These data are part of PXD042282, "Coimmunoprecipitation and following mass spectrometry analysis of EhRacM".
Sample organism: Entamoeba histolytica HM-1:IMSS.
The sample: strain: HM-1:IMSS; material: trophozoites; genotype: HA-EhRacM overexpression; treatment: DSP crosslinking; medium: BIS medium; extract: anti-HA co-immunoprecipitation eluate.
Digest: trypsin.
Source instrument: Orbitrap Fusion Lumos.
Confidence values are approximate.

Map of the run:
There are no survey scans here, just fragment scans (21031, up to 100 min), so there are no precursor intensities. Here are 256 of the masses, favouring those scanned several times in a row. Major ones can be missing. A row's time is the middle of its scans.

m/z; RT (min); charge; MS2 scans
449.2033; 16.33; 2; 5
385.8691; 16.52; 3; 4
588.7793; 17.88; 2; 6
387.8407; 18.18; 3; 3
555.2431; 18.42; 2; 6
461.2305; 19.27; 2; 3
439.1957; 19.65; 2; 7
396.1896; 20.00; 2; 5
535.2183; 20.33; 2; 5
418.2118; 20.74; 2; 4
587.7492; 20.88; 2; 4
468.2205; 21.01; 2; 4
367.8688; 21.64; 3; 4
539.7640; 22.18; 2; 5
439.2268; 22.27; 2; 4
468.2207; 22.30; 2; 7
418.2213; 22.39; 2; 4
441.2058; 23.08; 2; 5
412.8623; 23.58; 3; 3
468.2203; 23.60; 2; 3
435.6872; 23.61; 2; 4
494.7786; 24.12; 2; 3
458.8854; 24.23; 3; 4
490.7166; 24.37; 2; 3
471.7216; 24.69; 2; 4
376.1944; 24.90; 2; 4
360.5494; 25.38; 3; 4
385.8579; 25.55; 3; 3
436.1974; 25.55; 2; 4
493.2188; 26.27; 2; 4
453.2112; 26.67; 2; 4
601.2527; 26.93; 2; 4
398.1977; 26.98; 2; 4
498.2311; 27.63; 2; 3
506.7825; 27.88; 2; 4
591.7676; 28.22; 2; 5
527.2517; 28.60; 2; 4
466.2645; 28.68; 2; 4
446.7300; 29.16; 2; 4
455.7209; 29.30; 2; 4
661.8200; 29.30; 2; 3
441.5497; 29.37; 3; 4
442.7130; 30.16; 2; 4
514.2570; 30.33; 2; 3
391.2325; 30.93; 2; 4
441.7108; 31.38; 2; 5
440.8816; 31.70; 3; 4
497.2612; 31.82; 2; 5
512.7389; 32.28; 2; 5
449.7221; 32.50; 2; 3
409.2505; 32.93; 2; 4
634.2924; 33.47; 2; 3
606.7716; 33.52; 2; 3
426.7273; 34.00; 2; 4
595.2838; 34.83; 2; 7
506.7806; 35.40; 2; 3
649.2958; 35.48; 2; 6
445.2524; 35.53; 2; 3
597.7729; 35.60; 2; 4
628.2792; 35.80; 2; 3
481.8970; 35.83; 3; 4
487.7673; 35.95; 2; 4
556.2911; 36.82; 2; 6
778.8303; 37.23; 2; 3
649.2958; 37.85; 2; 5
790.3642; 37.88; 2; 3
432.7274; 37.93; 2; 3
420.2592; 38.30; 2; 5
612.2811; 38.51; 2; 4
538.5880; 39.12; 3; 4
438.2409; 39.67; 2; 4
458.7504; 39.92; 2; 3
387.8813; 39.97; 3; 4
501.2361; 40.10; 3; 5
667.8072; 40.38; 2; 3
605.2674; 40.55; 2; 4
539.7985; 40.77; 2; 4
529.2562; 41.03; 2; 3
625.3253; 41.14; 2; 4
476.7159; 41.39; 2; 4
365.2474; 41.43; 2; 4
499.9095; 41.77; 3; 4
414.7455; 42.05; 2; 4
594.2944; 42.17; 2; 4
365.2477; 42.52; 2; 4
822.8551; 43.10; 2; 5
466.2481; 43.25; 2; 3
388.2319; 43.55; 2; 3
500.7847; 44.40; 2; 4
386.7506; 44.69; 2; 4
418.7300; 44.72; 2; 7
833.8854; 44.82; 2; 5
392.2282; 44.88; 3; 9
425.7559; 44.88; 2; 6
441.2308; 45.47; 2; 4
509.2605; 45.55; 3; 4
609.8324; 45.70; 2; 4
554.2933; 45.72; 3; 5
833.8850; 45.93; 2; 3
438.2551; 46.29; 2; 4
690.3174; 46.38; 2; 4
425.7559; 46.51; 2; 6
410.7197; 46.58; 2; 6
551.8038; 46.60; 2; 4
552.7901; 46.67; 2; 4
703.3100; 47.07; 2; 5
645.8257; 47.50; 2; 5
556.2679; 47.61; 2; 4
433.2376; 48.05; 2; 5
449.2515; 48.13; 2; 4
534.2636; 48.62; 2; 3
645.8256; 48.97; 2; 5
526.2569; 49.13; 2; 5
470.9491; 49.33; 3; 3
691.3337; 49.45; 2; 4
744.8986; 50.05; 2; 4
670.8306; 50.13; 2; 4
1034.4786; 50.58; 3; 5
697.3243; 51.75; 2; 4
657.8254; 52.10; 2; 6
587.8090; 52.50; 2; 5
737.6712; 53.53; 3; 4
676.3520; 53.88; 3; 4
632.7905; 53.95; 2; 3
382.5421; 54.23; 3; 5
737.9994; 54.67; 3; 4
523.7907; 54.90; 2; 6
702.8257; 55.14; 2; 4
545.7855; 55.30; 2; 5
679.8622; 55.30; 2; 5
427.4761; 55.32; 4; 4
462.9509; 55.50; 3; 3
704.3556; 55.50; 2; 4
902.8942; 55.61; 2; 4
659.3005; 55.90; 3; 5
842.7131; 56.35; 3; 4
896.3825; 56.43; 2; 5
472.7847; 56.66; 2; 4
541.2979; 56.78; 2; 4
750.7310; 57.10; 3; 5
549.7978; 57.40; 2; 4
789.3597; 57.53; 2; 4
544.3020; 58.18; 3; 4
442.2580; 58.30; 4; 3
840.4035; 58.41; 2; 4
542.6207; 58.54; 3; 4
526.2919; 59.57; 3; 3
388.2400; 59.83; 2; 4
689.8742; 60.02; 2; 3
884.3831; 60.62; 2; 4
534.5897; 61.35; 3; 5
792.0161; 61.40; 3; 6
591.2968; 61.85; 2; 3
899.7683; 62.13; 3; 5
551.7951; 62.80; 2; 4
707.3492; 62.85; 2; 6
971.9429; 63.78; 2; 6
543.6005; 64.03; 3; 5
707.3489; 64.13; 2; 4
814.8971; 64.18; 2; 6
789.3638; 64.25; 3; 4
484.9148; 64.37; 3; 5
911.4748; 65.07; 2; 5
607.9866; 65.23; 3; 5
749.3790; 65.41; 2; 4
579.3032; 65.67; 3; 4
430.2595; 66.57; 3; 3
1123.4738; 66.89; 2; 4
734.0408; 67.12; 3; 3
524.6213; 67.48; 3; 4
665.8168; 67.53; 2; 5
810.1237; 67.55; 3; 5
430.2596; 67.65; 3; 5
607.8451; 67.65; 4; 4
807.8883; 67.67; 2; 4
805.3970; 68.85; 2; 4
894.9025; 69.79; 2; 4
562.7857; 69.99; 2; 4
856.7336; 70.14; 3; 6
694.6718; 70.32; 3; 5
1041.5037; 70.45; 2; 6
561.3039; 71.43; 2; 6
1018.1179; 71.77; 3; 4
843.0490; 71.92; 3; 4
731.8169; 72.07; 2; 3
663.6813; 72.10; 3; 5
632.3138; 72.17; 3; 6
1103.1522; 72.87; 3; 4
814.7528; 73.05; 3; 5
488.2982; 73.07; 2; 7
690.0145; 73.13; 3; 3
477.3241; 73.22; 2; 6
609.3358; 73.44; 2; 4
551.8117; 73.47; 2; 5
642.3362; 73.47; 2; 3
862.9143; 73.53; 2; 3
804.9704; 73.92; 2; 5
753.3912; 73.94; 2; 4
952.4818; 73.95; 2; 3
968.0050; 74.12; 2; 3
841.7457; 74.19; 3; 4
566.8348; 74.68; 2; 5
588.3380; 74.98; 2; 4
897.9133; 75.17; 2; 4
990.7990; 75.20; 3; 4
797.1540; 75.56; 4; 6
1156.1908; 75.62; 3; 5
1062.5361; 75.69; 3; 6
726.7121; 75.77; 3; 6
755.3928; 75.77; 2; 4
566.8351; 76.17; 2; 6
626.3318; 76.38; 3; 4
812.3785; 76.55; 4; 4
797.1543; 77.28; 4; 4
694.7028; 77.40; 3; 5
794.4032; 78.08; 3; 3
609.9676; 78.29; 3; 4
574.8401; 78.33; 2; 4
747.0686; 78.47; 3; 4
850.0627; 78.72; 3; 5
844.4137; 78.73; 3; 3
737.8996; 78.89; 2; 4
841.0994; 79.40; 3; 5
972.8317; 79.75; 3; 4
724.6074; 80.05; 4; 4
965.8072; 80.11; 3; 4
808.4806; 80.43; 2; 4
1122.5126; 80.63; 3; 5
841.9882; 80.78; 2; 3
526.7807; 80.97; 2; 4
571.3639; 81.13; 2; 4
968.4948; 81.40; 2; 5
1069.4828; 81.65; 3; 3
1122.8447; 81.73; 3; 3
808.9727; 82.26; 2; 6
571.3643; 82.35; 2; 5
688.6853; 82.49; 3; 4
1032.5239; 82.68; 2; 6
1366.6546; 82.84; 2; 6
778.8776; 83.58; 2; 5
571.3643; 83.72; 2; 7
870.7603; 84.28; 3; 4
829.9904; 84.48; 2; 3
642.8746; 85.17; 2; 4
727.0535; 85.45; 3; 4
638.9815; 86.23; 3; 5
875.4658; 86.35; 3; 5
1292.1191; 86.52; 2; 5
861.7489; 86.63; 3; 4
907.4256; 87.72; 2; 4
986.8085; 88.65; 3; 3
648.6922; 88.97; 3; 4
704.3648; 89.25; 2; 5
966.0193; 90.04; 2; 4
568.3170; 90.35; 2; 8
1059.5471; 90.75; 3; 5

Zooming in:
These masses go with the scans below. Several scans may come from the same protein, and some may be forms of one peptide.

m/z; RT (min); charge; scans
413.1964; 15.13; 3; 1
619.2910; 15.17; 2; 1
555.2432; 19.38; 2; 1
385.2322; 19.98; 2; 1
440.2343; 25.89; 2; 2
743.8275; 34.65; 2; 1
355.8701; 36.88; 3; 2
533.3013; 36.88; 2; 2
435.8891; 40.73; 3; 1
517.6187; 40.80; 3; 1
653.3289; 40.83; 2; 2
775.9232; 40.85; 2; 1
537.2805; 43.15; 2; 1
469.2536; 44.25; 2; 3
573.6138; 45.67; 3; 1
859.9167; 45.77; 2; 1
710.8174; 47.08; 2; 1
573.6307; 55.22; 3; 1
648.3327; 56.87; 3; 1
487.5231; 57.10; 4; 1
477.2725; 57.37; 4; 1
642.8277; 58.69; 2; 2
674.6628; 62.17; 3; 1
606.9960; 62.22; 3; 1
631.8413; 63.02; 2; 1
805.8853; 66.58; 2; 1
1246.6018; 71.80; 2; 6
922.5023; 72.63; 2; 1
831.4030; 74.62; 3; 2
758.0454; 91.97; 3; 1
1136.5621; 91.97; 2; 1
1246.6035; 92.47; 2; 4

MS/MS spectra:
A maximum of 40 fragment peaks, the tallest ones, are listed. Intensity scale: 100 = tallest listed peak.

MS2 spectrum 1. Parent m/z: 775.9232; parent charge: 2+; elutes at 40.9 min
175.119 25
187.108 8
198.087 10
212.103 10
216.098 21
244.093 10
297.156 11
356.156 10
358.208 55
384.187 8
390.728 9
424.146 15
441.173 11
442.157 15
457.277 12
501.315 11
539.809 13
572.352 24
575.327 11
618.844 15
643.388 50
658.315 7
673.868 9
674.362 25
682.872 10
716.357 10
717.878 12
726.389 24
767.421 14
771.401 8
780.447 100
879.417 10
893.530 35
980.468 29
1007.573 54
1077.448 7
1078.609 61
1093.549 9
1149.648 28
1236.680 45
Marked peaks: 175.119 y1; 187.108 b2; 198.087 int. SQ-H2O; 216.098 int. SQ; 297.156 b3-H2O; 384.187 b4-H2O; 390.728 y7(2+); 501.315 y4; 539.809 y10(2+); 572.352 y5; 575.327 y11(2+); 618.844 y12(2+); 643.388 y6; 658.315 b7; 673.868 y13-H2O(2+); 674.362 y13-NH3(2+); 682.872 y13(2+); 717.878 y14-NH3(2+); 726.389 y14(2+); 771.401 b8; 780.447 y7; 893.530 y8; 1007.573 y9; 1078.609 y10; 1149.648 y11; 1236.680 y12
Possible sequences: {"VSQSAANIHAANLVR": "99%"}
Protein: 60S ribosomal protein L9, putative (EHI_126140, C4LVZ9)

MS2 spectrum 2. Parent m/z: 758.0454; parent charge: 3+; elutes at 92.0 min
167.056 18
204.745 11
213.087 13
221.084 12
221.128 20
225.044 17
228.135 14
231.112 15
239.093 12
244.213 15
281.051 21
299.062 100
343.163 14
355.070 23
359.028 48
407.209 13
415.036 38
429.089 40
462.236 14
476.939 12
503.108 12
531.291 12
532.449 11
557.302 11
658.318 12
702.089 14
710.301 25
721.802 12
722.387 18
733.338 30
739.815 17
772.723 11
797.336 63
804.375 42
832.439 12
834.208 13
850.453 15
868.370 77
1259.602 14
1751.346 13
Marked peaks: 221.128 a2; 231.112 b2-H2O; 343.163 int. LDN; 462.236 b4; 710.301 y6; 722.387 b6; 733.338 y7-CH4SO; 797.336 y7; 804.375 y8-CH4SO; 832.439 b7-H2O; 850.453 b7; 868.370 y8
Possible sequences: {"FTVNFIQVLDNIASGTEEM(+15.99)K": "90%"}
Protein: Replication factor A protein 1, putative (EHI_062980, C4M8G6)

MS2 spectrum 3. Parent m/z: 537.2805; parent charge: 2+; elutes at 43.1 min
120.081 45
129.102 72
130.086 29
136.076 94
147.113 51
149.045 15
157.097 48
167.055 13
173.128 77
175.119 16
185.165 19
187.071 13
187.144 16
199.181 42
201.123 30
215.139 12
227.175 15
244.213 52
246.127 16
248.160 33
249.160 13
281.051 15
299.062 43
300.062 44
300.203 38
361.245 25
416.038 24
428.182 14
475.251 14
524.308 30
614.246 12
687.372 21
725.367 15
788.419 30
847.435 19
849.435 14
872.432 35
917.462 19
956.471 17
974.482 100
Marked peaks: 129.102 a2; 130.086 y1-NH3; 136.076 Y immonium; 147.113 y1; 157.097 b2; 187.071 int. GE; 187.144 int. IT-CO; 215.139 int. IT; 248.160 y2; 361.245 y3; 428.182 int. TYY; 524.308 y4; 687.372 y5; 788.419 y6; 917.462 y7; 956.471 y8-H2O; 974.482 y8
Possible sequences: {"VGETYYITK": "99%"}
Protein: Replication factor A protein 1, putative (EHI_062980, C4M8G6)

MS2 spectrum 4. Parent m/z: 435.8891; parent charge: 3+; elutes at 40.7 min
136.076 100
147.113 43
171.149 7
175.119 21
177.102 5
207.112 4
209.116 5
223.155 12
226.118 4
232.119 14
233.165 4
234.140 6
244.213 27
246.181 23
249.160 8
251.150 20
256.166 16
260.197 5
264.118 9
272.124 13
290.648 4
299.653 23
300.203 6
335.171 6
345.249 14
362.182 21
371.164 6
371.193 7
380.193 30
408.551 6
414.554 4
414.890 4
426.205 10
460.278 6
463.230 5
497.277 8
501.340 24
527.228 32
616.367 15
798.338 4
Marked peaks: 136.076 Y immonium; 147.113 y1; 223.155 a2; 246.181 y2; 251.150 b2; 256.166 int. GVV; 264.118 b4(2+); 272.124 int. DGV; 345.249 y3; 362.182 b3-H2O; 371.193 int. DGVV; 380.193 b3; 414.554 precursor-CH4SO(3+); 414.890 precursor-CH4SO(3+) M+1; 463.230 b4-CH4SO; 501.340 y5; 527.228 b4; 616.367 y6; 798.338 b7-CH4SO
Possible sequences: {"HIEM(+15.99)YDGVVVK": "99%"}
Protein: 60S ribosomal protein L9, putative (EHI_126140, C4LVZ9)

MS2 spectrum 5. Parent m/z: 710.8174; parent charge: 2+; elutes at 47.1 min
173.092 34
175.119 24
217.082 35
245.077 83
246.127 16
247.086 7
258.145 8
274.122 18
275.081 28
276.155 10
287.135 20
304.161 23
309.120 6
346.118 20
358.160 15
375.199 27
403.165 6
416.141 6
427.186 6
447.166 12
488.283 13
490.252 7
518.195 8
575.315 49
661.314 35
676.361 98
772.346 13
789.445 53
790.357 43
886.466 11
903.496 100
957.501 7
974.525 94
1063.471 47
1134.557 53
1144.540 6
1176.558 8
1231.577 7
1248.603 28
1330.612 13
Marked peaks: 217.082 a2; 245.077 b2; 258.145 y2-H2O; 276.155 y2; 358.160 b3; 403.165 int. EIC(+57.02); 416.141 int. EGND; 490.252 y4; 518.195 b4; 661.314 y6; 772.346 y7-H2O; 790.357 y7; 1063.471 y9; 1176.558 y10
Possible sequences: {"DEIC(+57.02)LEGNDVEK": "99%"}
Protein: 60S ribosomal protein L9, putative (EHI_126140, C4LVZ9)

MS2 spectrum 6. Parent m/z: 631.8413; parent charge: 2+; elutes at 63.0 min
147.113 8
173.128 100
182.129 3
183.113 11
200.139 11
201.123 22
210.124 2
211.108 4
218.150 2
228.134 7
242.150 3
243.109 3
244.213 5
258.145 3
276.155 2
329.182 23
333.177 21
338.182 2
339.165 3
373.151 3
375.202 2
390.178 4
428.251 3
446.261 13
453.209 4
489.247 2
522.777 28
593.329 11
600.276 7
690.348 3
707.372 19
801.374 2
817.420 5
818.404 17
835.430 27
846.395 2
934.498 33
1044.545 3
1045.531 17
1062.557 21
Marked peaks: 147.113 y1; 173.128 a2; 183.113 b2-H2O; 200.139 int. QV-CO; 201.123 b2; 228.134 int. QV; 242.150 int. IQ; 243.109 int. QN; 258.145 y2-H2O; 276.155 y2; 329.182 b3; 333.177 y3; 375.202 int. NFL; 390.178 int. QNF; 428.251 b4; 446.261 y4; 489.247 int. VQNF; 522.777 y9-H2O(2+); 593.329 y5; 690.348 y6-NH3; 707.372 y6; 817.420 b7; 818.404 y7-NH3; 835.430 y7; 934.498 y8; 1044.545 y9-H2O; 1045.531 y9-NH3; 1062.557 y9
Possible sequences: {"SIQVQNFLGEK": "99%"}
Protein: 60S ribosomal protein L9, putative (EHI_126140, C4LVZ9)

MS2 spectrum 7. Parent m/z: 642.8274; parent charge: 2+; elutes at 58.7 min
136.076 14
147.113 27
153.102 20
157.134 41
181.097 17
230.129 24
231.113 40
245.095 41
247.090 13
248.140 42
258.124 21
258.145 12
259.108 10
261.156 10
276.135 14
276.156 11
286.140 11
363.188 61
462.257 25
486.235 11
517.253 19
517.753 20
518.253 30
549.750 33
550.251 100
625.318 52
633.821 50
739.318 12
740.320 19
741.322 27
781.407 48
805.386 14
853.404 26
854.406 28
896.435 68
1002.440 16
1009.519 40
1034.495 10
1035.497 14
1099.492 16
Marked peaks: 136.076 Y immonium; 147.113 y1; 248.140 a2; 258.124 b2-H2O; 258.145 y2-H2O; 259.108 b2-NH3; 276.135 b2; 276.156 y2; 286.140 int. LDG; 363.188 y3; 462.257 y4; 486.235 b4-H2O; 625.318 y5; 633.821 precursor-H2O(2+); 781.407 y7; 805.386 b7-H2O; 896.435 y8; 1009.519 y9
Possible sequences: {"QFLDGVYVSEK": "99%"}
Protein: 60S ribosomal protein L9, putative (EHI_126140, C4LVZ9)

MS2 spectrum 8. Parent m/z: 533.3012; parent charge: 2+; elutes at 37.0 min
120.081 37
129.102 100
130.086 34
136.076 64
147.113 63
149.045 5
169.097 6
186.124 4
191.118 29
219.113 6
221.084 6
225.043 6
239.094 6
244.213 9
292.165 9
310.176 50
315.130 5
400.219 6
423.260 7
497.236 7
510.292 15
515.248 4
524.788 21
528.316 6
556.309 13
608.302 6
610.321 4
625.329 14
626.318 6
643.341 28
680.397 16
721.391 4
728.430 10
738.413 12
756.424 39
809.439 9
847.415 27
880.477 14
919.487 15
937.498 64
Marked peaks: 129.102 y1-H2O; 130.086 y1-NH3; 136.076 Y immonium; 147.113 y1; 169.097 b2-NH3; 186.124 b2; 292.165 y2-H2O; 310.176 y2; 315.130 int. GAEG; 423.260 y3; 510.292 y4; 524.788 precursor-NH3(2+); 528.316 a6; 556.309 b6; 625.329 b7-H2O; 626.318 b7-NH3; 643.341 b7; 680.397 y6; 728.430 a8; 738.413 b8-H2O; 756.424 b8; 809.439 y7; 880.477 y8; 919.487 b9; 937.498 y9
Possible sequences: {"KGAEGISIYK": "99%"}
Protein: Profilin-1 (EHI_176140, P49230)

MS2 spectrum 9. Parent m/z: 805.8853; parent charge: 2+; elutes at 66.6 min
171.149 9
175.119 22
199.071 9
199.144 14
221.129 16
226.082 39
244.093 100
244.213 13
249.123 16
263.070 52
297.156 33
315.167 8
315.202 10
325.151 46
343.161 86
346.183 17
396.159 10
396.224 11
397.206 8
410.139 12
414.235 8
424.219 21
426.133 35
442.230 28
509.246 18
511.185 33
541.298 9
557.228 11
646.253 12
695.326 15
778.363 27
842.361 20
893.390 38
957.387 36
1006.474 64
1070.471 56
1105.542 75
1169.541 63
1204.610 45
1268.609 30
Marked peaks: 171.149 int. VV-CO; 175.119 y1; 199.144 int. VV; 226.082 b2-H2O; 244.093 b2; 263.070 int. DM(+15.99); 315.167 a3; 325.151 b3-H2O; 343.161 b3; 346.183 y3; 414.235 a4; 424.219 b4-H2O; 442.230 b4; 509.246 y4; 541.298 b5; 695.326 y5; 778.363 y6-CH4SO; 842.361 y6; 893.390 y7-CH4SO; 957.387 y7; 1006.474 y8-CH4SO; 1070.471 y8; 1105.542 y9-CH4SO; 1169.541 y9; 1204.610 y10-CH4SO; 1268.609 y10
Possible sequences: {"ENVVVIDM(+15.99)WYGNR": "99%"}
Protein: 60S ribosomal protein L9, putative (EHI_126140, C4LVZ9)

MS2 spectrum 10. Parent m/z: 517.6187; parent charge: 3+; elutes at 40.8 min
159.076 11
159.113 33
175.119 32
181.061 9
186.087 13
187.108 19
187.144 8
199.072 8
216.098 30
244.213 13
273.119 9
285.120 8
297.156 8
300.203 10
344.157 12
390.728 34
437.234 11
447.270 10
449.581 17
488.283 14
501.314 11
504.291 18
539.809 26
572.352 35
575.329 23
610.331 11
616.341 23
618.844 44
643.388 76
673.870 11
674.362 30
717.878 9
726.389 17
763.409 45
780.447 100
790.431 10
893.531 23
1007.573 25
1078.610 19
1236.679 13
The same neutral mass as scan 1, in a different charge state and at about the same time. The peaks in common include scan 1's y8, y9, y10, y10(2+), y11(2+), y12, y12(2+) and y14(2+).
Marked peaks: 159.076 int. SA; 159.113 a2; 175.119 y1; 186.087 int. AN; 187.108 b2; 216.098 int. SQ; 297.156 b3-H2O; 344.157 int. SAAN; 390.728 y7(2+); 447.270 y8(2+); 501.314 y4; 504.291 y9(2+); 539.809 y10(2+); 572.352 y5; 575.329 y11(2+); 610.331 y12-NH3(2+); 618.844 y12(2+); 643.388 y6; 673.870 y13-H2O(2+); 674.362 y13-NH3(2+); 717.878 y14-NH3(2+); 726.389 y14(2+); 780.447 y7; 893.531 y8; 1007.573 y9; 1078.610 y10; 1236.679 y12
Possible sequences: {"VSQSAANIHAANLVR": "99%"}
Protein: 60S ribosomal protein L9, putative (EHI_126140, C4LVZ9)

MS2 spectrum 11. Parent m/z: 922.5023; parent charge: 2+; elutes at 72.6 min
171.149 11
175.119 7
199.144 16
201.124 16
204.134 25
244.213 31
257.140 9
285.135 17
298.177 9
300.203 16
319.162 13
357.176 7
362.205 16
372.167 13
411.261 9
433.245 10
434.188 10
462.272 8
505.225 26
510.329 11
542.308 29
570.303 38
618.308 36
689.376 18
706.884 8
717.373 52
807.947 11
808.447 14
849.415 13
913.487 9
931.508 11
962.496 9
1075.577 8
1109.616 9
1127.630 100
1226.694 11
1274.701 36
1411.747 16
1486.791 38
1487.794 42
Marked peaks: 171.149 a2; 199.144 b2; 201.124 int. VT; 204.134 y2; 257.140 int. HF-CO; 285.135 int. HF; 298.177 int. PVT; 319.162 y3; 362.205 b3; 372.167 int. YAH; 411.261 int. PVTL; 433.245 b4; 434.188 y4; 505.225 y5; 510.329 int. PVTLV; 542.308 a5; 570.303 b5; 618.308 y6; 689.376 a6; 717.373 b6; 913.487 b8; 931.508 y9; 1109.616 b10-H2O; 1127.630 b10; 1226.694 b11; 1274.701 y12; 1411.747 y13
Possible sequences: {"VVYAHFPVTLVIADDGK": "99%"}
Protein: 60S ribosomal protein L9, putative (EHI_126140, C4LVZ9)

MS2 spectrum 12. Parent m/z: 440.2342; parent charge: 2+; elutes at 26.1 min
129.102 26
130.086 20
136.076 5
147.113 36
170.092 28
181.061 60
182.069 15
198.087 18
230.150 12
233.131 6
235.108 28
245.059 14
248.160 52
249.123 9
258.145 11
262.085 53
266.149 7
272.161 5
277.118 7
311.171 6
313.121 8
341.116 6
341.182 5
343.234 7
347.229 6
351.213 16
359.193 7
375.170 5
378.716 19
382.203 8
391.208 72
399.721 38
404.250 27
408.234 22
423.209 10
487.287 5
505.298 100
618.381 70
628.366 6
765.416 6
Marked peaks: 129.102 y1-H2O; 130.086 y1-NH3; 147.113 y1; 198.087 b2-CH4SO; 230.150 y2-H2O; 245.059 b2-NH3; 248.160 y2; 258.145 int. TGV; 262.085 b2; 272.161 int. ITG; 311.171 b3-CH4SO; 347.229 y3; 359.193 int. TGVT; 375.170 b3; 404.250 y4; 408.234 precursor-CH4SO(2+); 487.287 y5-H2O; 505.298 y5; 618.381 y6; 765.416 y7
Possible sequences: {"NM(+15.99)ITGVTK": "99%"}
Protein: 60S ribosomal protein L9, putative (EHI_126140, C4LVZ9)

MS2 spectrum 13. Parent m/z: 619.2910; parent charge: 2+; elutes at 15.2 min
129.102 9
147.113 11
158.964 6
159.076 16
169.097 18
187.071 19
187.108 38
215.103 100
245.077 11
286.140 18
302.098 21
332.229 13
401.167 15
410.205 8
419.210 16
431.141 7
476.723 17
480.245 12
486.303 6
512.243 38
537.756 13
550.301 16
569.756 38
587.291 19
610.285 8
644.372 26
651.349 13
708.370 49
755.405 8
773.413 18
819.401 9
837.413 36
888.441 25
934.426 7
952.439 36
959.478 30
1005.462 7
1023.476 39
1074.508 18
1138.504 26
Marked peaks: 129.102 y1-H2O; 147.113 y1; 159.076 int. GT; 187.071 int. DA; 187.108 a2; 215.103 b2; 245.077 int. DE; 286.140 b3; 302.098 int. DAD; 332.229 y3; 401.167 b4; 410.205 y8-H2O(2+); 419.210 y8(2+); 431.141 int. DADE; 476.723 y9(2+); 480.245 y10-CH4SO(2+); 486.303 y5-CH4SO; 512.243 y10(2+); 537.756 y11-CH4SO(2+); 550.301 y5; 569.756 y11(2+); 587.291 precursor-CH4SO(2+); 610.285 precursor-H2O(2+); 644.372 y7-CH4SO; 651.349 y6; 708.370 y7; 773.413 y8-CH4SO; 819.401 y8-H2O; 837.413 y8; 888.441 y9-CH4SO; 934.426 y9-H2O; 952.439 y9; 959.478 y10-CH4SO; 1005.462 y10-H2O; 1023.476 y10; 1074.508 y11-CH4SO; 1138.504 y11
Possible sequences: {"VDADEGTAM(+15.99)GKK": "99%"}
Protein: Profilin-1 (EHI_176140, P49230)

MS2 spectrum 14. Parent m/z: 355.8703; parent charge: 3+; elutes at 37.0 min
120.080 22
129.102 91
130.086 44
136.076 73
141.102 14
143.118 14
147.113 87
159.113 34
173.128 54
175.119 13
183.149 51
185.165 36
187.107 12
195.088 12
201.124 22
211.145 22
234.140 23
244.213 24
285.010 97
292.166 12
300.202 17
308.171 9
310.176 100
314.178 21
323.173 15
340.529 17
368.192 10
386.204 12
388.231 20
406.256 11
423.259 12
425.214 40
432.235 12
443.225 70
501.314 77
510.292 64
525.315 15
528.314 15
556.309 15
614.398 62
The same neutral mass as scan 8, in a different charge state and at about the same time. Shared peaks include scan 8's b6, y1, y2, y3 and y4.
Marked peaks: 120.080 b3-H2O(2+); 129.102 y1-H2O; 130.086 y1-NH3; 136.076 Y immonium; 147.113 y1; 173.128 int. IS-CO; 201.124 int. IS; 292.166 y2-H2O; 310.176 y2; 368.192 b4-H2O; 386.204 b4; 423.259 y3; 425.214 b5-H2O; 443.225 b5; 510.292 y4; 528.314 a6; 556.309 b6
Possible sequences: {"KGAEGISIYK": "99%"}
Protein: Profilin-1 (EHI_176140, P49230)

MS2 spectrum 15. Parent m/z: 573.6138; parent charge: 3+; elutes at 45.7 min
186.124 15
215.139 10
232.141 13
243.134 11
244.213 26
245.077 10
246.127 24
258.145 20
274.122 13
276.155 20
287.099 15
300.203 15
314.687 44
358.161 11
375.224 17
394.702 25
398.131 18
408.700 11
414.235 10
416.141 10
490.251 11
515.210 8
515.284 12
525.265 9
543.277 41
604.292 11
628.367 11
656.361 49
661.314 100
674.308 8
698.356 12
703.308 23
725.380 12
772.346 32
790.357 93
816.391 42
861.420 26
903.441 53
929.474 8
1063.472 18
Compared with scan 5, the neutral mass is about 298.20 Da heavier. The peaks in common include scan 5's y2, y4, y6, y7 and y9. Shifted by that mass: scan 5's b2 to 543.277 (b5 here), b3 to 656.361 (b6 here), b4 to 816.391 (b7 here).
Marked peaks: 186.124 int. GK; 215.139 int. EI-CO; 243.134 int. EI; 245.077 int. DE; 246.127 int. IC(+57.02)-CO; 258.145 y2-H2O; 274.122 int. IC(+57.02); 276.155 y2; 287.099 int. GND; 358.161 int. DEI; 375.224 y3; 408.700 b7(2+); 414.235 b4; 416.141 int. EGND; 490.251 y4; 515.284 a5; 525.265 b5-H2O; 543.277 b5; 604.292 y5; 628.367 a6; 656.361 b6; 661.314 y6; 772.346 y7-H2O; 790.357 y7; 816.391 b7; 903.441 y8; 929.474 b8; 1063.472 y9
Possible sequences: {"LGKDEIC(+57.02)LEGNDVEK": "99%"}
Protein: 60S ribosomal protein L9, putative (EHI_126140, C4LVZ9)

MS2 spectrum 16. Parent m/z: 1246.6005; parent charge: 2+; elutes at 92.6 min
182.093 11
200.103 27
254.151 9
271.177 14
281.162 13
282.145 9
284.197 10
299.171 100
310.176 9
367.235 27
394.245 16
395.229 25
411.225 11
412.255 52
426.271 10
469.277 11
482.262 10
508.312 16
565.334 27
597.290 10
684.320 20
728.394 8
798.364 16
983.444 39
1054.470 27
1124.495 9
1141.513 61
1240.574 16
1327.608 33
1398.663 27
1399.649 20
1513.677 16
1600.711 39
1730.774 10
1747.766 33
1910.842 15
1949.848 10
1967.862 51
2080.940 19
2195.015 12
Marked peaks: 182.093 b2-H2O; 200.103 b2; 271.177 a3; 281.162 b3-H2O; 282.145 b3-NH3; 284.197 int. AVI; 299.171 b3; 310.176 y2; 394.245 b4-H2O; 395.229 b4-NH3; 411.225 y3; 412.255 b4; 482.262 y4; 508.312 b5-NH3; 565.334 b6-NH3; 597.290 y5; 684.320 y6; 728.394 b7-NH3; 798.364 y7; 983.444 y9; 1054.470 y10; 1124.495 y11-NH3; 1141.513 y11; 1240.574 y12; 1327.608 y13; 1513.677 y15; 1600.711 y16; 1747.766 y17; 1910.842 y18; 1949.848 y19-H2O; 1967.862 y19; 2080.940 y20
Possible sequences: {"QAVIIGYFSDASVSAGQNSDATYK": "99%"}
Protein: Profilin-1 (EHI_176140, P49230)

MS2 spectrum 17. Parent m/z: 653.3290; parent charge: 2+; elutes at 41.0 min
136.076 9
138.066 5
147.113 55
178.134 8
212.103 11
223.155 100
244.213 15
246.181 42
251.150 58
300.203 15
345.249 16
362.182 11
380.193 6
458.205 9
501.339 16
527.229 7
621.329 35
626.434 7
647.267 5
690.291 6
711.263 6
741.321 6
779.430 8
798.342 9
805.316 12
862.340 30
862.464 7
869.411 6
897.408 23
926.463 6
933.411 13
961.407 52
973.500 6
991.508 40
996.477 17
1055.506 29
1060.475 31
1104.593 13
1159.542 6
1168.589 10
The same neutral mass as scan 4, at another charge and at about the same time. Shared peaks include that scan's b2, b3, b4, y1, y2, y3 and y5.
Marked peaks: 136.076 Y immonium; 147.113 y1; 223.155 a2; 246.181 y2; 251.150 b2; 345.249 y3; 362.182 b3-H2O; 380.193 b3; 501.339 y5; 527.229 b4; 621.329 precursor-CH4SO(2+); 690.291 b5; 741.321 b6-CH4SO; 779.430 y7; 798.342 b7-CH4SO; 805.316 b6; 862.340 b7; 862.464 y8-CH4SO; 897.408 b8-CH4SO; 926.463 y8; 933.411 a8; 961.407 b8; 991.508 y9-CH4SO; 996.477 b9-CH4SO; 1055.506 y9; 1060.475 b9; 1104.593 y10-CH4SO; 1159.542 b10; 1168.589 y10
Possible sequences: {"HIEM(+15.99)YDGVVVK": "99%"}
Protein: 60S ribosomal protein L9, putative (EHI_126140, C4LVZ9)

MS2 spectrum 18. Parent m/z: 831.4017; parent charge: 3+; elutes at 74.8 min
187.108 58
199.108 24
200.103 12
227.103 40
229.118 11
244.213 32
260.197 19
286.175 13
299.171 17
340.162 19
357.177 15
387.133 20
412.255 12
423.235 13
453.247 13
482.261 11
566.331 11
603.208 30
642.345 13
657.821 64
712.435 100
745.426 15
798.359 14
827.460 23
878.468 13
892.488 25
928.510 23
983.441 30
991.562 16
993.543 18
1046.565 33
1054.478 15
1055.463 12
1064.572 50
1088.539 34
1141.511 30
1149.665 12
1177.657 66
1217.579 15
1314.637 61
The same neutral mass as scan 16, in a different charge state, but 18 min earlier. The peaks in common include that scan's b2, b3, b4, y4, y7, y9, y10 and y11.
Marked peaks: 200.103 b2; 299.171 b3; 412.255 b4; 482.261 y4; 745.426 b7; 798.359 y7; 892.488 b8; 983.441 y9; 1054.478 y10; 1141.511 y11
Possible sequences: {"QAVIIGYFSDASVSAGQNSDATYK": "90%"}
Protein: Profilin-1 (EHI_176140, P49230)

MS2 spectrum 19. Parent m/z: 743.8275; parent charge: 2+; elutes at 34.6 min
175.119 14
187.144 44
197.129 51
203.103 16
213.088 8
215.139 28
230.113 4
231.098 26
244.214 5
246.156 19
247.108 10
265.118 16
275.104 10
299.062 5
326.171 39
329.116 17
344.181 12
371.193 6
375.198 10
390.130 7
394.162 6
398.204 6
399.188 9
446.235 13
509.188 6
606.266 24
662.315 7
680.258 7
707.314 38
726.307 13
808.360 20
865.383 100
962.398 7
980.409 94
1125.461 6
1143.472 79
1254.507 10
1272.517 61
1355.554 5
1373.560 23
Marked peaks: 175.119 y1; 187.144 a2; 197.129 b2-H2O; 203.103 int. TT; 213.088 int. TE-H2O; 215.139 b2; 231.098 int. TE; 246.156 y2; 326.171 b3-H2O; 344.181 b3; 375.198 y3; 394.162 int. TEY; 446.235 y4; 509.188 int. TEYD; 606.266 y5; 707.314 y6; 808.360 y7; 865.383 y8; 962.398 y9-H2O; 980.409 y9; 1125.461 y10-H2O; 1143.472 y10; 1254.507 y11-H2O; 1272.517 y11; 1355.554 y12-H2O; 1373.560 y12
Possible sequences: {"ITEYDGTTC(+57.02)AEAR": "99%"}
Protein: Uncharacterized protein (EHI_064670, C4M0D3)

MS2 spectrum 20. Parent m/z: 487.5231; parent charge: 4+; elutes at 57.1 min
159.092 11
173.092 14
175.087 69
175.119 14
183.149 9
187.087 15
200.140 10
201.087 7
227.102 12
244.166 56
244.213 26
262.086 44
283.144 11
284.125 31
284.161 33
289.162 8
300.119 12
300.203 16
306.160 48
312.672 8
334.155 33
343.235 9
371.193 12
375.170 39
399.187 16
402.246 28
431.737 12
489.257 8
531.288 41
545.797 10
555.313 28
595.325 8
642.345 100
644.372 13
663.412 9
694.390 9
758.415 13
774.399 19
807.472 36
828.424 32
Marked peaks: 175.119 y1; 284.125 int. PEG; 289.162 y2; 402.246 y3; 531.288 y4; 545.797 b10(2+); 595.325 b5; 644.372 y5; 694.390 b6; 758.415 y6; 807.472 b7
Possible sequences: {"KTEHVVIPEGVNIEINR": "99%"}
Protein: 60S ribosomal protein L9, putative (EHI_126140, C4LVZ9)

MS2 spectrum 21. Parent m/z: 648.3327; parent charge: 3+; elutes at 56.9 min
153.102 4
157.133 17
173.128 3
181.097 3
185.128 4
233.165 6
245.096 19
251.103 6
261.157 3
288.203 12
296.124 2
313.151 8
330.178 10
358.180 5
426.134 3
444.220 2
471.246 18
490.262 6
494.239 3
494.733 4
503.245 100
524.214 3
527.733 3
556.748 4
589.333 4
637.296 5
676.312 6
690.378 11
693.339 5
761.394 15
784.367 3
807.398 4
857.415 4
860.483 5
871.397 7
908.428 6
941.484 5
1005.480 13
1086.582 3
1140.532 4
Marked peaks: 233.165 a2; 261.157 b2; 288.203 y2; 490.262 y4; 589.333 y5; 690.378 y6; 857.415 b7; 860.483 y8; 1086.582 y10; 1140.532 b10
Possible sequences: {"FIQEHTTPEGITVSDLR": "99%"}
Protein: Replication factor A protein 1, putative (EHI_062980, C4M8G6)

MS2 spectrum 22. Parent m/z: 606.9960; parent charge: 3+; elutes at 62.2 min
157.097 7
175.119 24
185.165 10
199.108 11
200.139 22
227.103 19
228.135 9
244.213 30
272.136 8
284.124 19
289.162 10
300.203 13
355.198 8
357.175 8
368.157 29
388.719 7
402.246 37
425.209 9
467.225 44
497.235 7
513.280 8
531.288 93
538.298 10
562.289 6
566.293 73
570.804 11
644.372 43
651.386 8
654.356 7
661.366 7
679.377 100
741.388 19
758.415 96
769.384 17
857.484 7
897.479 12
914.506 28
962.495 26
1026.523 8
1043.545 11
Compared with scan 20, this peptide measures about 128.10 Da lighter. Shared peaks include scan 20's y1, y2, y3, y4, y5 and y6. Shifted by that mass: that scan's b5 to 467.225 (b4 here), b6 to 566.293 (b5 here), b7 to 679.377 (b6 here).
Marked peaks: 157.097 int. GV; 175.119 y1; 199.108 int. PE-CO; 200.139 int. NI-CO; 227.103 int. PE; 228.135 int. NI; 272.136 y2-NH3; 284.124 int. PEG; 289.162 y2; 357.175 int. NIE; 368.157 b3; 388.719 b7(2+); 402.246 y3; 467.225 b4; 497.235 int. PEGVN; 513.280 y4-H2O; 531.288 y4; 538.298 a5; 562.289 y10-NH3(2+); 566.293 b5; 570.804 y10(2+); 644.372 y5; 651.386 a6; 661.366 b6-H2O; 679.377 b6; 741.388 y6-NH3; 758.415 y6; 857.484 y7; 897.479 y8-NH3; 914.506 y8; 962.495 b9; 1026.523 y9-NH3; 1043.545 y9
Possible sequences: {"TEHVVIPEGVNIEINR": "99%"}
Protein: 60S ribosomal protein L9, putative (EHI_126140, C4LVZ9)

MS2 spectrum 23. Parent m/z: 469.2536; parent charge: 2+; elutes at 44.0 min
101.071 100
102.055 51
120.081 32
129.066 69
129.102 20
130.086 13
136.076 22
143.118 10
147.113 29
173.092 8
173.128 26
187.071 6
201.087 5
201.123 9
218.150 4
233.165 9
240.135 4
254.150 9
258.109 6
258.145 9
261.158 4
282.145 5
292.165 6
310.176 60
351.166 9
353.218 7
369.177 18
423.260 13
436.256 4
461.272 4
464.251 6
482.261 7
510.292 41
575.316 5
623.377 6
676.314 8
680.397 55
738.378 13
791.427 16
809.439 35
Relative to scan 8, this peptide measures about 128.10 Da lighter. Recurring here: scan 8's y1, y2, y3, y4, y6 and y7.
Marked peaks: 101.071 a2; 102.055 E immonium; 129.066 b2; 129.102 y1-H2O; 130.086 y1-NH3; 136.076 Y immonium; 147.113 y1; 173.092 int. AE-CO; 173.128 int. IS-CO; 187.071 int. EG; 201.087 int. AE; 201.123 int. IS; 240.135 int. GIS-H2O; 258.109 b3; 258.145 int. GIS; 292.165 y2-H2O; 310.176 y2; 423.260 y3; 510.292 y4; 623.377 y5; 680.397 y6; 791.427 y7-H2O; 809.439 y7
Possible sequences: {"GAEGISIYK": "99%"}
Protein: Profilin-1 (EHI_176140, P49230)

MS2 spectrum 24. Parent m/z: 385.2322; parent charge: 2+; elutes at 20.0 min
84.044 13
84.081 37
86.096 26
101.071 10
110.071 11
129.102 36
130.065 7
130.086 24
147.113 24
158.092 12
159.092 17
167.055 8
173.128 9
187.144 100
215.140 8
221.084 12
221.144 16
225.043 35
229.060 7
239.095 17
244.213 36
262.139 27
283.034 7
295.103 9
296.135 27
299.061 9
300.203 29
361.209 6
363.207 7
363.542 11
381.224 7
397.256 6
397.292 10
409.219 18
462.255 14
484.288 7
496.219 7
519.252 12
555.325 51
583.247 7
Marked peaks: 84.081 K-NH3 immonium; 86.096 L/I immonium; 110.071 H immonium; 129.102 y1-H2O; 130.086 y1-NH3; 147.113 y1; 187.144 a2; 215.140 b2; 296.135 int. ASH; 397.256 y3; 409.219 int. IASH; 484.288 y4; 555.325 y5
Possible sequences: {"TIASHIK": "98%"}
Protein: 60S ribosomal protein L9, putative (EHI_126140, C4LVZ9)

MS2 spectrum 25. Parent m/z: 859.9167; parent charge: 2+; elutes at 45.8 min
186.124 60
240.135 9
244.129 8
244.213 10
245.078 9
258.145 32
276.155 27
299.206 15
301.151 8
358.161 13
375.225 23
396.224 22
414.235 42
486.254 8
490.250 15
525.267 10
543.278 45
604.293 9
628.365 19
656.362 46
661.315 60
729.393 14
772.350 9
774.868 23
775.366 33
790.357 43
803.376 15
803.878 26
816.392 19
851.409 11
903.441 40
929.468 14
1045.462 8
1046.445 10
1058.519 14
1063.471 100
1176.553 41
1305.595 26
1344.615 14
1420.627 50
Same neutral mass as scan 15, at another charge and at about the same time. Shared peaks include scan 15's y2, y3, y4, y5, y6, y7, y8 and y9.
Marked peaks: 186.124 int. GK; 244.129 int. KD; 245.078 int. DE; 258.145 y2-H2O; 276.155 y2; 299.206 b3; 301.151 int. GKD; 358.161 int. DEI; 375.225 y3; 396.224 b4-H2O; 414.235 b4; 486.254 int. KDEI; 490.250 y4; 525.267 b5-H2O; 543.278 b5; 604.293 y5; 628.365 a6; 656.362 b6; 661.315 y6; 772.350 y7-H2O; 774.868 y13(2+); 775.366 y13(2+) M+1; 790.357 y7; 803.376 y14(2+); 803.878 y14(2+) M+1; 816.392 b7; 851.409 precursor-NH3(2+); 903.441 y8; 929.468 b8; 1045.462 y9-H2O; 1046.445 y9-NH3; 1058.519 b9; 1063.471 y9; 1176.553 y10; 1305.595 y11; 1344.615 b12; 1420.627 y12
Possible sequences: {"LGKDEIC(+57.02)LEGNDVEK": "99%"}
Protein: 60S ribosomal protein L9, putative (EHI_126140, C4LVZ9)

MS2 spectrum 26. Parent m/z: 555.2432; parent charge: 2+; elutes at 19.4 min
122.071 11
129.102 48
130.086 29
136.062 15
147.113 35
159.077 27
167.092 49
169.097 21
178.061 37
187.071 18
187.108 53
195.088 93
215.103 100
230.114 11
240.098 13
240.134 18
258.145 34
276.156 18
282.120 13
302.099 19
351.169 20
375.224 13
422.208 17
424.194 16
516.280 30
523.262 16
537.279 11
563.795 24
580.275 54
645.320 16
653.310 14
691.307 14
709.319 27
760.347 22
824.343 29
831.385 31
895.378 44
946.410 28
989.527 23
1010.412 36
Against scan 13, the neutral mass is about 128.10 Da lighter. Shared peaks include scan 13's b2 and y1. Shifted by that mass: that scan's y5 to 422.208 (y4 here), y7 to 580.275 (y6 here), y8 to 709.319 (y7 here), y9 to 824.343 (y8 here), y10 to 895.378 (y9 here).
Marked peaks: 129.102 y1-H2O; 130.086 y1-NH3; 147.113 y1; 159.077 int. GT; 187.071 int. DA; 187.108 a2; 215.103 b2; 230.114 int. GTA; 258.145 a3; 302.099 int. DAD; 351.169 y3; 422.208 y4; 516.280 y6-CH4SO; 580.275 y6; 645.320 y7-CH4SO; 691.307 y7-H2O; 709.319 y7; 760.347 y8-CH4SO; 824.343 y8; 831.385 y9-CH4SO; 895.378 y9; 946.410 y10-CH4SO; 1010.412 y10
Possible sequences: {"VDADEGTAM(+15.99)GK": "99%"}
Protein: Profilin-1 (EHI_176140, P49230)

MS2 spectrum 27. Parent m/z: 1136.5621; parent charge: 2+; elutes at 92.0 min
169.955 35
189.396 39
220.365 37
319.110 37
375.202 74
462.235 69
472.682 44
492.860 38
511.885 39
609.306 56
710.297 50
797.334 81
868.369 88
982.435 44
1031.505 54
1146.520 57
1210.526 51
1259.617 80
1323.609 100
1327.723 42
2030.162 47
The same neutral mass as scan 2, in a different charge state and at about the same time. Recurring here: that scan's b4, y6, y7 and y8.
Marked peaks: 375.202 int. NFI; 462.235 b4; 609.306 b5; 710.297 y6; 797.334 y7; 868.369 y8; 1031.505 y10-CH4SO; 1146.520 y11-CH4SO; 1210.526 y11; 1259.617 y12-CH4SO; 1323.609 y12
Possible sequences: {"FTVNFIQVLDNIASGTEEM(+15.99)K": "90%"}
Protein: Replication factor A protein 1, putative (EHI_062980, C4M8G6)

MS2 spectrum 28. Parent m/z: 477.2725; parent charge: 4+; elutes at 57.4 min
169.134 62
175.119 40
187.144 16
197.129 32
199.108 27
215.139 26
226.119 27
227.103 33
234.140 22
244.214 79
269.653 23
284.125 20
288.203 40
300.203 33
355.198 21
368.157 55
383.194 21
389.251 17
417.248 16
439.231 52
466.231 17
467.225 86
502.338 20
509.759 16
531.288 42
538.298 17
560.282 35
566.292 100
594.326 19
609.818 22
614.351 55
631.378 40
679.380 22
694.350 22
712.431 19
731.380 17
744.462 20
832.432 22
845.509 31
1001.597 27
Marked peaks: 284.125 int. PEG; 368.157 b3; 383.194 int. PEGV; 389.251 y3; 439.231 a4; 467.225 b4; 502.338 y4; 531.288 b10(2+); 538.298 a5; 566.292 b5; 614.351 y11(2+); 631.378 y5; 679.380 b6; 744.462 y6; 845.509 y7; 1001.597 y9
Possible sequences: {"TEHVVIPEGVTIEINKK": "99%"}
Protein: a variant or close relative of 60S ribosomal protein L9, putative (EHI_126140, C4LVZ9)

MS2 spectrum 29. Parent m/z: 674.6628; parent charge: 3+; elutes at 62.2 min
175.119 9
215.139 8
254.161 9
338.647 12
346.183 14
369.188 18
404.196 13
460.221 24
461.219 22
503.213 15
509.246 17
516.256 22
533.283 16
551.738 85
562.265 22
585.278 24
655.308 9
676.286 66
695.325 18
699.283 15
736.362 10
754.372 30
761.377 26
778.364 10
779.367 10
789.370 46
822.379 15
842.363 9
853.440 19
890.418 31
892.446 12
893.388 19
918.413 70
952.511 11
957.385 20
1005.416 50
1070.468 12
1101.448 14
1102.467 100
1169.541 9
Compared with scan 9, this peptide measures about 411.21 Da heavier. The peaks in common include scan 9's y1, y3, y4, y5, y6, y7, y8 and y9. Moved by the same mass: that scan's b2 to 655.308 (b6 here), b3 to 754.372 (b7 here), b4 to 853.440 (b8 here), b5 to 952.511 (b9 here).
Marked peaks: 175.119 y1; 346.183 y3; 509.246 y4; 585.278 y9(2+); 655.308 b6; 695.325 y5; 736.362 b7-H2O; 754.372 b7; 778.364 y6-CH4SO; 842.363 y6; 853.440 b8; 893.388 y7-CH4SO; 952.511 b9; 957.385 y7; 1070.468 y8; 1169.541 y9
Possible sequences: {"EGPKENVVVIDM(+15.99)WYGNR": "99%"}
Protein: 60S ribosomal protein L9, putative (EHI_126140, C4LVZ9)

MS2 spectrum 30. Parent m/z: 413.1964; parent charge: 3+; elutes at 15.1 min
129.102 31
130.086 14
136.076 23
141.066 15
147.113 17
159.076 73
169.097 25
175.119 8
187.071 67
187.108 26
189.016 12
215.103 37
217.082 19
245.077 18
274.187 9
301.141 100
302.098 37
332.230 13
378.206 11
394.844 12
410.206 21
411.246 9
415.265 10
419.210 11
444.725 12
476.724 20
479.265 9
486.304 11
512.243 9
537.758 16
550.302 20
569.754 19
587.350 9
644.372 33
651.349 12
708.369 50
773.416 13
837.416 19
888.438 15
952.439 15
The same neutral mass as scan 13, in a different charge state and at about the same time. The peaks in common include that scan's y6, y7, y8, y8(2+), y9, y9(2+), y10(2+) and y11(2+).
Marked peaks: 129.102 y1-H2O; 130.086 y1-NH3; 147.113 y1; 187.108 a2; 215.103 b2; 302.098 int. DAD; 332.230 y3; 410.206 y8-H2O(2+); 415.265 y4-CH4SO; 419.210 y8(2+); 444.725 y9-CH4SO(2+); 476.724 y9(2+); 479.265 y4; 486.304 y5-CH4SO; 512.243 y10(2+); 537.758 y11-CH4SO(2+); 550.302 y5; 569.754 y11(2+); 587.350 y6-CH4SO; 644.372 y7-CH4SO; 651.349 y6; 708.369 y7; 773.416 y8-CH4SO; 837.416 y8; 888.438 y9-CH4SO; 952.439 y9
Possible sequences: {"VDADEGTAM(+15.99)GKK": "99%"}
Protein: Profilin-1 (EHI_176140, P49230)

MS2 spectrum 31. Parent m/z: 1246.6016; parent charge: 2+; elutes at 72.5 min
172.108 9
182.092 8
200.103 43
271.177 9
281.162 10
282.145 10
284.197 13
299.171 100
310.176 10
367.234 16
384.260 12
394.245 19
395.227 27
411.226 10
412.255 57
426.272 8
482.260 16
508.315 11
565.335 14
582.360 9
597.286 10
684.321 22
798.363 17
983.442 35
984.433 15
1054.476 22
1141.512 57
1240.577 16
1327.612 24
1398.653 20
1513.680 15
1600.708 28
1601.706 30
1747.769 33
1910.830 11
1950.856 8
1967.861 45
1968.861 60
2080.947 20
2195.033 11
The same precursor as scan 16, but 20 min earlier. Shared peaks include scan 16's y12, y13, y15, y16, y17, y18, y19 and y20.
Marked peaks: 172.108 a2; 182.092 b2-H2O; 200.103 b2; 271.177 a3; 281.162 b3-H2O; 282.145 b3-NH3; 284.197 int. AVI; 299.171 b3; 310.176 y2; 384.260 a4; 394.245 b4-H2O; 395.227 b4-NH3; 411.226 y3; 412.255 b4; 482.260 y4; 508.315 b5-NH3; 565.335 b6-NH3; 582.360 b6; 597.286 y5; 684.321 y6; 798.363 y7; 983.442 y9; 984.433 y19(2+); 1054.476 y10; 1141.512 y11; 1240.577 y12; 1327.612 y13; 1398.653 y14; 1513.680 y15; 1600.708 y16; 1601.706 y16 M+1; 1747.769 y17; 1910.830 y18; 1967.861 y19; 1968.861 y19 M+1; 2080.947 y20
Possible sequences: {"QAVIIGYFSDASVSAGQNSDATYK": "99%"}
Protein: Profilin-1 (EHI_176140, P49230)

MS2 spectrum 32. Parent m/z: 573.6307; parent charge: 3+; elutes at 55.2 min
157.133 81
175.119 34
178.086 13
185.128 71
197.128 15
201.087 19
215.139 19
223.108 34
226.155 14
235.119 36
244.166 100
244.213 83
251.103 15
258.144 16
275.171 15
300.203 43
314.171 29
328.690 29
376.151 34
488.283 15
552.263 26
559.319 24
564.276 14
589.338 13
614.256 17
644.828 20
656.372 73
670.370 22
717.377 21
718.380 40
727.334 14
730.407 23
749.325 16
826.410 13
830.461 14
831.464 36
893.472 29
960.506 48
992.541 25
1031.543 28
Marked peaks: 223.108 a2; 226.155 y2-H2O; 244.166 y2; 251.103 b2; 614.256 b5; 670.370 y12(2+); 727.334 b6; 730.407 y7; 826.410 b7; 893.472 y8; 992.541 y9
Possible sequences: {"YSEPHLVYSASQIPK": "99%"}
Protein: Uncharacterized protein (EHI_064670, C4M0D3)

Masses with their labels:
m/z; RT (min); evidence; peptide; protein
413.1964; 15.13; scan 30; VDADEGTAM(+15.99)GKK; EHI_176140
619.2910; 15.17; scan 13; VDADEGTAM(+15.99)GKK; EHI_176140
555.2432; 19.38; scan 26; VDADEGTAM(+15.99)GK; EHI_176140
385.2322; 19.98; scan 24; TIASHIK; 60S ribosomal protein L9, putative (C4LVZ9)
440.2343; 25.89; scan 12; NM(+15.99)ITGVTK; 60S ribosomal protein L9, putative (C4LVZ9)
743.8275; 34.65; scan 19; ITEYDGTTC(+57.02)AEAR; Uncharacterized protein (C4M0D3)
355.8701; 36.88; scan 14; KGAEGISIYK; EHI_176140
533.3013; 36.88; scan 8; KGAEGISIYK; EHI_176140
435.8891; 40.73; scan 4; HIEM(+15.99)YDGVVVK; 60S ribosomal protein L9, putative (C4LVZ9)
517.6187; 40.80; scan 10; VSQSAANIHAANLVR; 60S ribosomal protein L9, putative (C4LVZ9)
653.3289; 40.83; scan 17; HIEM(+15.99)YDGVVVK; 60S ribosomal protein L9, putative (C4LVZ9)
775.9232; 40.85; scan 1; VSQSAANIHAANLVR; 60S ribosomal protein L9, putative (C4LVZ9)
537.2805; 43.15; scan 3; VGETYYITK; Replication factor A protein 1, putative (C4M8G6)
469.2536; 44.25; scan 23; GAEGISIYK; EHI_176140
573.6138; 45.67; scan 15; LGKDEIC(+57.02)LEGNDVEK; 60S ribosomal protein L9, putative (C4LVZ9)
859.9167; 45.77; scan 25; LGKDEIC(+57.02)LEGNDVEK; 60S ribosomal protein L9, putative (C4LVZ9)
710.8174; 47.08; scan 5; DEIC(+57.02)LEGNDVEK; 60S ribosomal protein L9, putative (C4LVZ9)
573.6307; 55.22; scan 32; YSEPHLVYSASQIPK; Uncharacterized protein (C4M0D3)
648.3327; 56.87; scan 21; FIQEHTTPEGITVSDLR; Replication factor A protein 1, putative (C4M8G6)
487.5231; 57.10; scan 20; KTEHVVIPEGVNIEINR; 60S ribosomal protein L9, putative (C4LVZ9)
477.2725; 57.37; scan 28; TEHVVIPEGVTIEINKK; a variant or close relative of 60S ribosomal protein L9, putative (C4LVZ9)
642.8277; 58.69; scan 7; QFLDGVYVSEK; 60S ribosomal protein L9, putative (C4LVZ9)
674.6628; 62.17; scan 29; EGPKENVVVIDM(+15.99)WYGNR; 60S ribosomal protein L9, putative (C4LVZ9)
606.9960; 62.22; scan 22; TEHVVIPEGVNIEINR; 60S ribosomal protein L9, putative (C4LVZ9)
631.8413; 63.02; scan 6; SIQVQNFLGEK; 60S ribosomal protein L9, putative (C4LVZ9)
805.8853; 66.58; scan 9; ENVVVIDM(+15.99)WYGNR; 60S ribosomal protein L9, putative (C4LVZ9)
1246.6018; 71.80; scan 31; QAVIIGYFSDASVSAGQNSDATYK; EHI_176140
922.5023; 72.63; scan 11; VVYAHFPVTLVIADDGK; 60S ribosomal protein L9, putative (C4LVZ9)
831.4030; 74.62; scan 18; QAVIIGYFSDASVSAGQNSDATYK; EHI_176140
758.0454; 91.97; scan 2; FTVNFIQVLDNIASGTEEM(+15.99)K; Replication factor A protein 1, putative (C4M8G6)
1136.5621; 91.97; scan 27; FTVNFIQVLDNIASGTEEM(+15.99)K; Replication factor A protein 1, putative (C4M8G6)
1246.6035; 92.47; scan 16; QAVIIGYFSDASVSAGQNSDATYK; EHI_176140

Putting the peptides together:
- Scans 1, 4, 5, 6, 7, 9, 10, 11, 12, 15, 17, 20, 22, 24, 25, 28 and 29: 14 peptides of 60S ribosomal protein L9, putative (EHI_126140, C4LVZ9) or of its close relatives.
- Scans 2, 3, 21 and 27: 3 peptides of Replication factor A protein 1, putative (EHI_062980, C4M8G6). These scans cover residues 210-218, 371-387 and 549-568 of its 588 residues.
- Scans 8, 13, 14, 16, 18, 23, 26, 30 and 31: 5 peptides of Profilin-1 (EHI_176140, P49230). These scans cover residues 74-94 and 97-120 of its 130 residues.
- Scans 19 and 32: 2 peptides of Uncharacterized protein (EHI_064670, C4M0D3). These scans cover residues 101-115 and 155-167 of its 224 residues.